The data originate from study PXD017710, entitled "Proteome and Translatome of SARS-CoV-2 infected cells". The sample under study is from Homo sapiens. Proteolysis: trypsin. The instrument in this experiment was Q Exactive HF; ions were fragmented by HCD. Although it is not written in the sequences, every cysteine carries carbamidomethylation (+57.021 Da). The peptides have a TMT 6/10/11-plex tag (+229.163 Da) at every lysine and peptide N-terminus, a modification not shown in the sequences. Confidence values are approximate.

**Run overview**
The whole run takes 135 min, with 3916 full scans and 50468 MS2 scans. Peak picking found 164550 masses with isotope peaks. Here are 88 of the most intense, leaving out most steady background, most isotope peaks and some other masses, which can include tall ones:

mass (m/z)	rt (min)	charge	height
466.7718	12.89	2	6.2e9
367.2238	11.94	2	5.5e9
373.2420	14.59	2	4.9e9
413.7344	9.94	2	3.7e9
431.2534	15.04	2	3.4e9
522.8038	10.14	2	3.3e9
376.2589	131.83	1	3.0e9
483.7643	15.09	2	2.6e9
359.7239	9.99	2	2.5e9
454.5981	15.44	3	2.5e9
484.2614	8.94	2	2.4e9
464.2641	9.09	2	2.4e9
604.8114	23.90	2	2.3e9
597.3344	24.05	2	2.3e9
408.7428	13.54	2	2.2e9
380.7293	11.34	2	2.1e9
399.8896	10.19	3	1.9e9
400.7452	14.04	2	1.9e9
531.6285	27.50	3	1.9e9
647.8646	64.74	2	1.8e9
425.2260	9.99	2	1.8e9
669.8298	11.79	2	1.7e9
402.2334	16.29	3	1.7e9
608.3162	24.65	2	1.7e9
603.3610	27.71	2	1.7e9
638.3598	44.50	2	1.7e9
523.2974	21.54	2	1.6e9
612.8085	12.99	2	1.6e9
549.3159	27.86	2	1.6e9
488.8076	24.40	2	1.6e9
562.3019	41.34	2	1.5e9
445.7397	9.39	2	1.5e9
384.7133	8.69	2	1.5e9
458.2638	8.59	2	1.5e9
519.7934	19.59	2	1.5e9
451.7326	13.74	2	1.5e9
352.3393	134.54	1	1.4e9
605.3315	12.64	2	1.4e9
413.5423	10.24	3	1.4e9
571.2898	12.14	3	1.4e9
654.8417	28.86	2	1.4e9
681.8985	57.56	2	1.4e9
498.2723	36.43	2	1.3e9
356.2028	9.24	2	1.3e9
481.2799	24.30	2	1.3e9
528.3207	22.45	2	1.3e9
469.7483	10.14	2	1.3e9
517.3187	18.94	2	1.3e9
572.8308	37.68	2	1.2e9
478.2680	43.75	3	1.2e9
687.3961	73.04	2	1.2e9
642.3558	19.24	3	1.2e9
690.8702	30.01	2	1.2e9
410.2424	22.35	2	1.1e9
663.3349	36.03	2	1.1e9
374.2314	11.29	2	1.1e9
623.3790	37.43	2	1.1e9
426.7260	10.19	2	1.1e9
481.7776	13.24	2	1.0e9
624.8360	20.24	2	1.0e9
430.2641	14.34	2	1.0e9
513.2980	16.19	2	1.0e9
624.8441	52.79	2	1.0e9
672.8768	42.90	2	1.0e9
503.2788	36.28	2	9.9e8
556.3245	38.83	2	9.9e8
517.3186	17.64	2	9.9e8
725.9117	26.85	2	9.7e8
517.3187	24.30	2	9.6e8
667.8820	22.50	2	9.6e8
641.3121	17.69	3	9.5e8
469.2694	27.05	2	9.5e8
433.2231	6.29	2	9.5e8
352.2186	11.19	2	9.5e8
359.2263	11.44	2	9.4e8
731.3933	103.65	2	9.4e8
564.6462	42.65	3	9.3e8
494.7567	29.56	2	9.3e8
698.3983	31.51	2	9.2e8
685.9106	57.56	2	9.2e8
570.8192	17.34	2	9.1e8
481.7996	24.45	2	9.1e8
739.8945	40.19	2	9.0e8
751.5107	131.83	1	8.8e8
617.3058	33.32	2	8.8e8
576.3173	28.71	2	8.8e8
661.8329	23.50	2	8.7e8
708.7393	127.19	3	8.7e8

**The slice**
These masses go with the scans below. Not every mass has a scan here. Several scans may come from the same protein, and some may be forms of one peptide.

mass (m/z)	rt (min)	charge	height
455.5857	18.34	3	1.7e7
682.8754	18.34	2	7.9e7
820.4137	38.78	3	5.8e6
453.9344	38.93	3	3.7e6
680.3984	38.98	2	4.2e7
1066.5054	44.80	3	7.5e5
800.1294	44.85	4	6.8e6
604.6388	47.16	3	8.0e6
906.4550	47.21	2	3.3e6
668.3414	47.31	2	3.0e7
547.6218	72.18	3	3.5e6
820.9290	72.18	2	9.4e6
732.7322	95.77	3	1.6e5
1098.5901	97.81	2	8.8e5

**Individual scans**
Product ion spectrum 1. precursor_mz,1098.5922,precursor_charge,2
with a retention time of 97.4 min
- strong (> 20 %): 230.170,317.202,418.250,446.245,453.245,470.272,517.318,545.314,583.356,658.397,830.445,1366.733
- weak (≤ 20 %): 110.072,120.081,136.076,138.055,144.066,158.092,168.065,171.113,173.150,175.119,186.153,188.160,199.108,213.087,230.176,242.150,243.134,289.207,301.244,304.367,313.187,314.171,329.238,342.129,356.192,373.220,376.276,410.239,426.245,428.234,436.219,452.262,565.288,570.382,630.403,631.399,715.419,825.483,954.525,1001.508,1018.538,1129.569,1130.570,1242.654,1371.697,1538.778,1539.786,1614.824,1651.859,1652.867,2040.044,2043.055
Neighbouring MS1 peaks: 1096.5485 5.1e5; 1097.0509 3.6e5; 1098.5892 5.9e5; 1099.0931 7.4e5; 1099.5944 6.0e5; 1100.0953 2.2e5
Candidate: SEVIGDGNQIEIEIPPTR, 0.99
From: Phenylalanine--tRNA ligase beta subunit (FARSB, Q9NSD9)
Explained peaks:
  158.09 y(1)-NH3
  171.11 internal IG
  175.12 y(1)
  199.11 internal PT
  230.17 cleaved tag
  242.15 internal QI
  243.13 internal IE
  289.21 a(1)
  317.20 b(1)
  356.19 y(3)-NH3
  373.22 y(3)
  418.25 a(2)
  428.23 b(2)-H2O
  446.25 b(2)
  452.26 y(4)-H2O
  453.25 y(4)-NH3
  470.27 y(4)
  517.32 a(3)
  545.31 b(3)
  583.36 y(5)
  630.40 a(4)
  658.40 b(4)
  715.42 b(5)
  825.48 y(7)
  830.45 b(6)
  954.53 y(8)
  1001.51 b(8)
  1129.57 b(9)
  1130.57 b(9) 13C
  1242.65 b(10)
  1366.73 y(12)
  1371.70 b(11)
  1538.78 y(14)
  1539.79 y(14) 13C
  1651.86 y(15)
  1652.87 y(15) 13C

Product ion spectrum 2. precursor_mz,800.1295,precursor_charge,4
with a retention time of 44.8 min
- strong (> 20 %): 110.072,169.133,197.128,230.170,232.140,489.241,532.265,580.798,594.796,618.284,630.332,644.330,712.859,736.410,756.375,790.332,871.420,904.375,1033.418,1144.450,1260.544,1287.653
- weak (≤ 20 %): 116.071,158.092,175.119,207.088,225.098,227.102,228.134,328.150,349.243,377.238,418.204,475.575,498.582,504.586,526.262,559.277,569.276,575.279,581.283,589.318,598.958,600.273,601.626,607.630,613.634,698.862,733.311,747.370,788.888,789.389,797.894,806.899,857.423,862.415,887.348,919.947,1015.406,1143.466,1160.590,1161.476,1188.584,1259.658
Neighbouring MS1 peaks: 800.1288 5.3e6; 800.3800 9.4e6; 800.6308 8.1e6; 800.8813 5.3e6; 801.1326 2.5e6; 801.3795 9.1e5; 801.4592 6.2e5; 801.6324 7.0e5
Candidate: FPDREENAVHSTEPVVQENGDEAGEGR, 0.99
From: Vigilin (HDLBP, Q00341)
Explained peaks:
  110.07 H immonium
  158.09 y(1)-NH3
  169.13 internal PV-CO
  175.12 y(1)
  197.13 internal PV
  207.09 internal HS-H2O
  225.10 internal HS
  227.10 internal EP
  228.13 internal VQ
  230.17 cleaved tag
  232.14 y(2)
  328.15 internal TEP
  349.24 a(1)
  377.24 b(1)
  418.20 y(4)
  475.58 b(10)³⁺
  489.24 y(5)
  504.59 b(11)³⁺
  559.28 b(7)²⁺
  581.28 b(13)³⁺
  589.32 b(3)
  594.80 b(8)²⁺
  600.27 y(6)-H2O
  613.63 b(14)³⁺
  618.28 y(6)
  644.33 b(9)²⁺
  712.86 b(10)²⁺
  733.31 y(7)
  747.37 b(11)-H2O²⁺
  756.38 b(11)²⁺
  790.33 y(8)
  797.89 b(12)-H2O²⁺
  806.90 b(12)²⁺
  862.42 b(13)-H2O²⁺
  871.42 b(13)²⁺
  887.35 y(9)-NH3
  904.38 y(9)
  919.95 b(14)²⁺
  1015.41 y(10)-H2O
  1033.42 y(10)
  1143.47 y(11)-H2O
  1144.45 y(11)-NH3
  1160.59 a(8)
  1161.48 y(11)
  1188.58 b(8)
  1259.66 a(9)
  1260.54 y(12)
  1287.65 b(9)

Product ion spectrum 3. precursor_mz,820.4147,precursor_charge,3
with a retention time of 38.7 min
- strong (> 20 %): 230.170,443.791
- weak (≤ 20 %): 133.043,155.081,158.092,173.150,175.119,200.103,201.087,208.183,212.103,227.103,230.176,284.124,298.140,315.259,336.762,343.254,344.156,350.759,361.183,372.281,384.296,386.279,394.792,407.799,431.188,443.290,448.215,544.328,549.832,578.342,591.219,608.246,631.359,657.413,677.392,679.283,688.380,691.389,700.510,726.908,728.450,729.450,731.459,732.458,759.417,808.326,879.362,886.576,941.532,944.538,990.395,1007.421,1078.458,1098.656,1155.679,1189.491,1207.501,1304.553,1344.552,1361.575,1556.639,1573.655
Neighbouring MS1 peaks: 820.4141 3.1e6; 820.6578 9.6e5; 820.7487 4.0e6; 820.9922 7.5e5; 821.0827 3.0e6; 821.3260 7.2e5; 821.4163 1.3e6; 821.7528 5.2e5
Candidate: IKADPDGPEAQAEACSGER, 0.99
From: H/ACA ribonucleoprotein complex subunit 2 (NHP2, Q9NX24)
Explained peaks:
  133.04 C(cam) immonium
  155.08 internal GP
  158.09 y(1)-NH3
  175.12 y(1)
  200.10 internal AQ
  201.09 internal EA
  227.10 internal PE
  230.17 cleaved tag
  284.12 internal ADP
  298.14 internal PEA
  315.26 a(1)
  343.25 b(1)
  344.16 y(3)-NH3
  350.76 b(2)²⁺
  361.18 y(3)
  386.28 b(3)²⁺
  431.19 y(4)-NH3
  443.79 b(4)²⁺
  448.22 y(4)
  544.33 internal KAD
  549.83 b(6)²⁺
  578.34 b(7)²⁺
  591.22 y(5)-NH3
  608.25 y(5)
  679.28 y(6)
  691.39 b(9)²⁺
  700.51 b(2)
  726.91 b(10)²⁺
  808.33 y(7)
  879.36 y(8)
  886.58 b(4)
  990.40 y(9)-NH3
  1007.42 y(9)
  1078.46 y(10)
  1098.66 b(6)
  1155.68 b(7)
  1189.49 y(11)-H2O
  1207.50 y(11)
  1304.55 y(12)
  1344.55 y(13)-NH3
  1361.58 y(13)
  1556.64 y(15)-NH3
  1573.66 y(15)

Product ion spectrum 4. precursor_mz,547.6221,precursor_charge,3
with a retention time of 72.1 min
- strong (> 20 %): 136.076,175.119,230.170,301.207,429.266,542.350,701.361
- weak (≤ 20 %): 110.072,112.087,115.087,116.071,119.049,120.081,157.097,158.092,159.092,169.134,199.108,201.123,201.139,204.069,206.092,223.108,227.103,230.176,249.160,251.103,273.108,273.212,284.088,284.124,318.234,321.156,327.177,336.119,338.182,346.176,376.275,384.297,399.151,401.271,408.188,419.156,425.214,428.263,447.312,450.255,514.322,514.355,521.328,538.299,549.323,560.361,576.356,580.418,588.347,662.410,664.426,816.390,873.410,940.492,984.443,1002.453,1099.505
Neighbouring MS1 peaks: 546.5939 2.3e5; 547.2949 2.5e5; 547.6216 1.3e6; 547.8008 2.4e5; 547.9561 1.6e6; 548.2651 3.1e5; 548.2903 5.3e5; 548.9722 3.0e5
Candidate: AQIPEGDYLSYR, 0.99
From: Erbin (ERBIN, Q96RT1)
Explained peaks:
  112.09 R-NH3 immonium
  136.08 Y immonium
  158.09 y(1)-NH3
  175.12 y(1)
  199.11 internal PE-CO
  201.12 internal LS
  223.11 internal SY-CO
  227.10 internal PE
  230.17 cleaved tag
  251.10 internal SY
  273.21 a(1)
  284.12 internal PEG
  301.21 b(1)
  321.16 y(2)-NH3
  336.12 internal GDY
  338.18 y(2)
  399.15 internal PEGD
  401.27 a(2)
  408.19 y(3)-NH3
  425.21 y(3)
  429.27 b(2)
  514.36 a(3)
  538.30 y(4)
  542.35 b(3)
  701.36 y(5)
  816.39 y(6)
  873.41 y(7)
  940.49 b(7)
  984.44 y(8)-H2O
  1002.45 y(8)
  1099.51 y(9)

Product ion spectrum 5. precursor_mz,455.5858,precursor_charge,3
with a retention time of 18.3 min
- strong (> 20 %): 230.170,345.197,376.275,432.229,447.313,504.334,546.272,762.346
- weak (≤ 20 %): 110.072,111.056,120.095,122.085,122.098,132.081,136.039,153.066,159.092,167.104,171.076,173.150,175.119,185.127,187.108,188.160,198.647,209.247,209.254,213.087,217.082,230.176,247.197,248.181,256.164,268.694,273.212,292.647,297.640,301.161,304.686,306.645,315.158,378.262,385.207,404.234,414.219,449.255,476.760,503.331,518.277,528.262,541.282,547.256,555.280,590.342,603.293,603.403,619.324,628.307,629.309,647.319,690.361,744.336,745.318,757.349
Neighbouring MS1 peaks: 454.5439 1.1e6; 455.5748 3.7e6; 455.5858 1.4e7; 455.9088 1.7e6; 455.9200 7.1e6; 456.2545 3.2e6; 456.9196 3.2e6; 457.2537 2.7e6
Candidate: DSNTDVGAK, 0.99
From: Phenylalanine--tRNA ligase beta subunit (FARSB, Q9NSD9)
Explained peaks:
  217.08 internal TD
  230.17 cleaved tag
  345.20 b(1)
  376.28 y(1)
  404.23 a(2)
  414.22 b(2)-H2O
  432.23 b(2)
  447.31 y(2)
  504.33 y(3)
  518.28 a(3)
  528.26 b(3)-H2O
  546.27 b(3)
  603.40 y(4)
  619.32 a(4)
  629.31 b(4)-H2O
  647.32 b(4)
  744.34 b(5)-H2O
  745.32 b(5)-NH3
  762.35 b(5)

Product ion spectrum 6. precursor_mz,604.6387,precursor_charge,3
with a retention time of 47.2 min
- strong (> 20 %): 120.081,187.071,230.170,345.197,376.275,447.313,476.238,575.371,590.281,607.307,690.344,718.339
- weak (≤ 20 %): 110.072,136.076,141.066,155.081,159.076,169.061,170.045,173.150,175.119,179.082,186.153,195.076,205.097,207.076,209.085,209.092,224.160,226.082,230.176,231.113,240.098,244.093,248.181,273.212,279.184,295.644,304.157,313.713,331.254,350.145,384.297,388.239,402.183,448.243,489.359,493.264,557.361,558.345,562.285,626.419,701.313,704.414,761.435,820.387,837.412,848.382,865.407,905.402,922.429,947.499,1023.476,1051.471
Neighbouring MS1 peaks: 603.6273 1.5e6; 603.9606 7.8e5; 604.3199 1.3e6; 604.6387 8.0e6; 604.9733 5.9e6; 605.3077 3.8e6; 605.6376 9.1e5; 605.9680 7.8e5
Candidate: DMNQFGEGEQAK, 0.99
From: Vigilin (HDLBP, Q00341)
Explained peaks:
  120.08 F immonium
  159.08 internal GE-CO
  169.06 internal GE-H2O
  187.07 internal GE
  205.10 internal FG
  224.16 y(2)²⁺
  226.08 internal GEG-H2O
  230.17 cleaved tag
  244.09 internal GEG
  345.20 b(1)
  376.28 y(1)
  447.31 y(2)
  448.24 a(2)
  476.24 b(2)
  557.36 y(3)-H2O
  558.35 y(3)-NH3
  562.29 a(3)
  575.37 y(3)
  590.28 b(3)
  690.34 a(4)
  701.31 b(4)-NH3
  704.41 y(4)
  718.34 b(4)
  761.44 y(5)
  837.41 a(5)
  848.38 b(5)-NH3
  865.41 b(5)
  905.40 b(6)-NH3
  922.43 b(6)
  947.50 y(7)
  1023.48 a(7)
  1051.47 b(7)

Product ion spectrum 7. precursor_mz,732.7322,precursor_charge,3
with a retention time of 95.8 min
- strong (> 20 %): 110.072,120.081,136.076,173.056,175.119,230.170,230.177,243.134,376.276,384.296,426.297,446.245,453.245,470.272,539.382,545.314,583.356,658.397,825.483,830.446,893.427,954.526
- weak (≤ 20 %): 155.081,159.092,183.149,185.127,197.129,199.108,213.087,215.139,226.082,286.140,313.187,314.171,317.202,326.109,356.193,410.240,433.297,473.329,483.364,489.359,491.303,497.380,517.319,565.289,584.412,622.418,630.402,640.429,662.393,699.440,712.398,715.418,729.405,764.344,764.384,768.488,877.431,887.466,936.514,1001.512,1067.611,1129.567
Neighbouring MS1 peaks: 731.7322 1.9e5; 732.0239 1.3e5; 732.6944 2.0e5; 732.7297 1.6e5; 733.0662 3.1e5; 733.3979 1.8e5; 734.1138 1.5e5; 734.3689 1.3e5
Same neutral mass as scan 1, in a different charge state, but 2 min earlier. Shared peaks include that scan's b(6), b(8), b(9), y(1), y(4), y(5), y(7) and y(8).
Candidate: SEVIGDGNQIEIEIPPTR, 0.99
From: Phenylalanine--tRNA ligase beta subunit (FARSB, Q9NSD9)
Explained peaks:
  173.06 internal GD
  175.12 y(1)
  199.11 internal PT
  215.14 internal IE-CO
  230.17 cleaved tag
  243.13 internal IE
  286.14 internal IGD
  317.20 b(1)
  356.19 y(3)-NH3
  446.25 b(2)
  453.25 y(4)-NH3
  470.27 y(4)
  517.32 a(3)
  545.31 b(3)
  583.36 y(5)
  630.40 a(4)
  658.40 b(4)
  712.40 y(6)
  715.42 b(5)
  825.48 y(7)
  830.45 b(6)
  887.47 b(7)
  936.51 y(8)-H2O
  954.53 y(8)
  1001.51 b(8)
  1067.61 y(9)
  1129.57 b(9)

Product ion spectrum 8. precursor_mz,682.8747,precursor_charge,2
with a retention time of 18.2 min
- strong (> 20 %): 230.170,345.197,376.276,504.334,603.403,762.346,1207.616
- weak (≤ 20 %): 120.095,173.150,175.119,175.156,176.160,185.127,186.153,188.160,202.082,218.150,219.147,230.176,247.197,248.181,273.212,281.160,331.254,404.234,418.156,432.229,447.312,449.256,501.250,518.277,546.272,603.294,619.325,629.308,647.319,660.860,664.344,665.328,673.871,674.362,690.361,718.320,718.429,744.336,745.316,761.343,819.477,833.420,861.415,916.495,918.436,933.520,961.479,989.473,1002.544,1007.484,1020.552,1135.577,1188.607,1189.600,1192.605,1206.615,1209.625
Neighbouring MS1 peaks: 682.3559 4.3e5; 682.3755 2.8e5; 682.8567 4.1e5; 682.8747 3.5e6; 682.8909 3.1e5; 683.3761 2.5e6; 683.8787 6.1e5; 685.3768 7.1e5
Same neutral mass as scan 5, in a different charge state and at about the same time. Shared peaks include that scan's b(2), b(3), b(4), b(5), y(1), y(2), y(3) and y(4).
Candidate: DSNTDVGAK, 0.99
From: Phenylalanine--tRNA ligase beta subunit (FARSB, Q9NSD9)
Explained peaks:
  202.08 internal SN
  230.17 cleaved tag
  345.20 b(1)
  376.28 y(1)
  404.23 a(2)
  418.16 internal SNTD
  432.23 b(2)
  447.31 y(2)
  504.33 y(3)
  518.28 a(3)
  546.27 b(3)
  603.40 y(4)
  619.33 a(4)
  629.31 b(4)-H2O
  647.32 b(4)
  673.87 precursor-H2O²⁺
  674.36 precursor-NH3²⁺
  718.43 y(5)
  744.34 b(5)-H2O
  745.32 b(5)-NH3
  762.35 b(5)
  819.48 y(6)
  833.42 a(6)
  861.42 b(6)
  916.50 y(7)-NH3
  918.44 b(7)
  933.52 y(7)
  961.48 a(8)
  989.47 b(8)
  1002.54 y(8)-H2O
  1020.55 y(8)

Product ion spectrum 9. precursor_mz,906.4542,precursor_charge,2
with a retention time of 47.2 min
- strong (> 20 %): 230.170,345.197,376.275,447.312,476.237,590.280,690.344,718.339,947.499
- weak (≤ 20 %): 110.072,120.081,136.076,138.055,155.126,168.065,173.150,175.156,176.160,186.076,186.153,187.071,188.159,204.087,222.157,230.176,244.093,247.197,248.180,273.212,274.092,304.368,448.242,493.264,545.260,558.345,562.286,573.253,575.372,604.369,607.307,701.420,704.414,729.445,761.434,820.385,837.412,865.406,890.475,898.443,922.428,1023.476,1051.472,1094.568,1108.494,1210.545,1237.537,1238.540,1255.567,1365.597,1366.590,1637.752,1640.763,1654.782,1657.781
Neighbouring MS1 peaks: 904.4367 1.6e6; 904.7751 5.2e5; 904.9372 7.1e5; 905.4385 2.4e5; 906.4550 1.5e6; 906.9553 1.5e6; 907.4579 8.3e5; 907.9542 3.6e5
Same neutral mass as scan 6, at another charge and at about the same time. Recurring here: scan 6's b(6), b(7), y(1), y(2), y(3), y(4), y(5) and y(7).
Candidate: DMNQFGEGEQAK, 0.99
From: Vigilin (HDLBP, Q00341)
Explained peaks:
  120.08 F immonium
  187.07 internal GE
  230.17 cleaved tag
  244.09 internal GEG
  345.20 b(1)
  376.28 y(1)
  447.31 y(2)
  448.24 a(2)
  476.24 b(2)
  558.35 y(3)-NH3
  562.29 a(3)
  573.25 b(3)-NH3
  575.37 y(3)
  590.28 b(3)
  690.34 a(4)
  704.41 y(4)
  718.34 b(4)
  761.43 y(5)
  837.41 a(5)
  865.41 b(5)
  890.48 y(6)
  922.43 b(6)
  947.50 y(7)
  1023.48 a(7)
  1051.47 b(7)
  1094.57 y(8)
  1108.49 b(8)
  1237.54 b(9)
  1238.54 b(9) 13C
  1365.60 b(10)

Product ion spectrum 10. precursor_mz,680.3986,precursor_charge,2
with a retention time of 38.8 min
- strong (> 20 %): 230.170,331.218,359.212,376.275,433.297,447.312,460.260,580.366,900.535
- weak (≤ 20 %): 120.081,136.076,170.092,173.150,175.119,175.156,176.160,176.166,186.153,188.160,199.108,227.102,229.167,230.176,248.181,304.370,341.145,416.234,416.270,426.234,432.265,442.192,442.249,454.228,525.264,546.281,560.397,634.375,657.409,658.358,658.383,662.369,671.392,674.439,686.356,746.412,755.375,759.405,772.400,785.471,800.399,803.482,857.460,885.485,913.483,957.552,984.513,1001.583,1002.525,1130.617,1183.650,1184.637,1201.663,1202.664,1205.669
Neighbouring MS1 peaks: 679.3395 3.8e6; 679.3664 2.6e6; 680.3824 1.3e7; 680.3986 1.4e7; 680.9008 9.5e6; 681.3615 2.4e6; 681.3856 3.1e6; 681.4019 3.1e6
Candidate: ETPENLAK, 0.99
From: Phenylalanine--tRNA ligase beta subunit (FARSB, Q9NSD9)
Explained peaks:
  199.11 internal TP
  227.10 internal PE
  230.17 cleaved tag
  331.22 a(1)
  341.15 internal PEN
  359.21 b(1)
  376.28 y(1)
  432.27 a(2)
  442.19 internal TPEN
  442.25 b(2)-H2O
  447.31 y(2)
  454.23 internal PENL
  460.26 b(2)
  525.26 internal PENLA
  560.40 y(3)
  657.41 y(4)-NH3
  658.36 a(4)
  671.39 precursor-H2O²⁺
  674.44 y(4)
  686.36 b(4)
  772.40 a(5)
  785.47 y(5)-H2O
  800.40 b(5)
  803.48 y(5)
  885.49 a(6)
  900.54 y(6)
  913.48 b(6)
  984.51 b(7)
  1001.58 y(7)

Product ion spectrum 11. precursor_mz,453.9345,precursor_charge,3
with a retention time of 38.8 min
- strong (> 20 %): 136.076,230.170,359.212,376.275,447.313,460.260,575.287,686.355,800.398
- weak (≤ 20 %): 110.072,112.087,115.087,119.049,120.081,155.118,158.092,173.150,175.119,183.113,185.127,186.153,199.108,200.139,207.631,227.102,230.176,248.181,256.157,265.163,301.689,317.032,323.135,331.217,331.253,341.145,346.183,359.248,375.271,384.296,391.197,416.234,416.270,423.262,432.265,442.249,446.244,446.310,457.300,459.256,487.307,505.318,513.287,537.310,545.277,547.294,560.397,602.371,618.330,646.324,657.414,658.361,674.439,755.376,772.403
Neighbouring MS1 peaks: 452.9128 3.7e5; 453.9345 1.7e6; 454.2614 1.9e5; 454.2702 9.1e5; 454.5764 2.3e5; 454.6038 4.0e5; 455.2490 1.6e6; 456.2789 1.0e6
Same neutral mass as scan 10, in a different charge state and at about the same time. The peaks in common include that scan's b(1), b(2), b(4), b(5), y(1), y(2), y(3) and y(4).
Candidate: ETPENLAK, 0.99
From: Phenylalanine--tRNA ligase beta subunit (FARSB, Q9NSD9)
Explained peaks:
  185.13 internal LA
  199.11 internal TP
  227.10 internal PE
  230.17 cleaved tag
  323.14 internal PEN-H2O
  331.22 a(1)
  341.15 internal PEN
  359.21 b(1)
  359.25 y(1)-NH3
  376.28 y(1)
  432.27 a(2)
  442.25 b(2)-H2O
  447.31 y(2)
  460.26 b(2)
  560.40 y(3)
  657.41 y(4)-NH3
  658.36 a(4)
  674.44 y(4)
  686.36 b(4)
  772.40 a(5)
  800.40 b(5)

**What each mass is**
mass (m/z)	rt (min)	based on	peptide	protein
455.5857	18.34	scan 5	DSNTDVGAK	FARSB
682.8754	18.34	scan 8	DSNTDVGAK	FARSB
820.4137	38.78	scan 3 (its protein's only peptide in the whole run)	IKADPDGPEAQAEACSGER	NHP2 (rests on one peptide)
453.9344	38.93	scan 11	ETPENLAK	FARSB
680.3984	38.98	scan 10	ETPENLAK	FARSB
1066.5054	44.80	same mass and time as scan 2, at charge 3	FPDREENAVHSTEPVVQENGDEAGEGR	HDLBP
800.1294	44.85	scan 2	FPDREENAVHSTEPVVQENGDEAGEGR	HDLBP
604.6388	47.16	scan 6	DMNQFGEGEQAK	HDLBP
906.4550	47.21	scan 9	DMNQFGEGEQAK	HDLBP
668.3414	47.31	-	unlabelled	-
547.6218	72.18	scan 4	AQIPEGDYLSYR	ERBIN
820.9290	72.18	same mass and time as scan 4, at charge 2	AQIPEGDYLSYR	ERBIN
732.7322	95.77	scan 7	SEVIGDGNQIEIEIPPTR	FARSB
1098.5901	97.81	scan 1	SEVIGDGNQIEIEIPPTR	FARSB

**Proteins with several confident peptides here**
- Scans 1, 5, 7, 8, 10 and 11: 3 peptides of Phenylalanine--tRNA ligase beta subunit (FARSB, Q9NSD9). These scans cover residues 322-329, 338-355 and 484-492 of its 589 residues.
- Scans 2, 6 and 9: 2 peptides of Vigilin (HDLBP, Q00341). These scans cover residues 91-102 and 909-935 of its 1268 residues.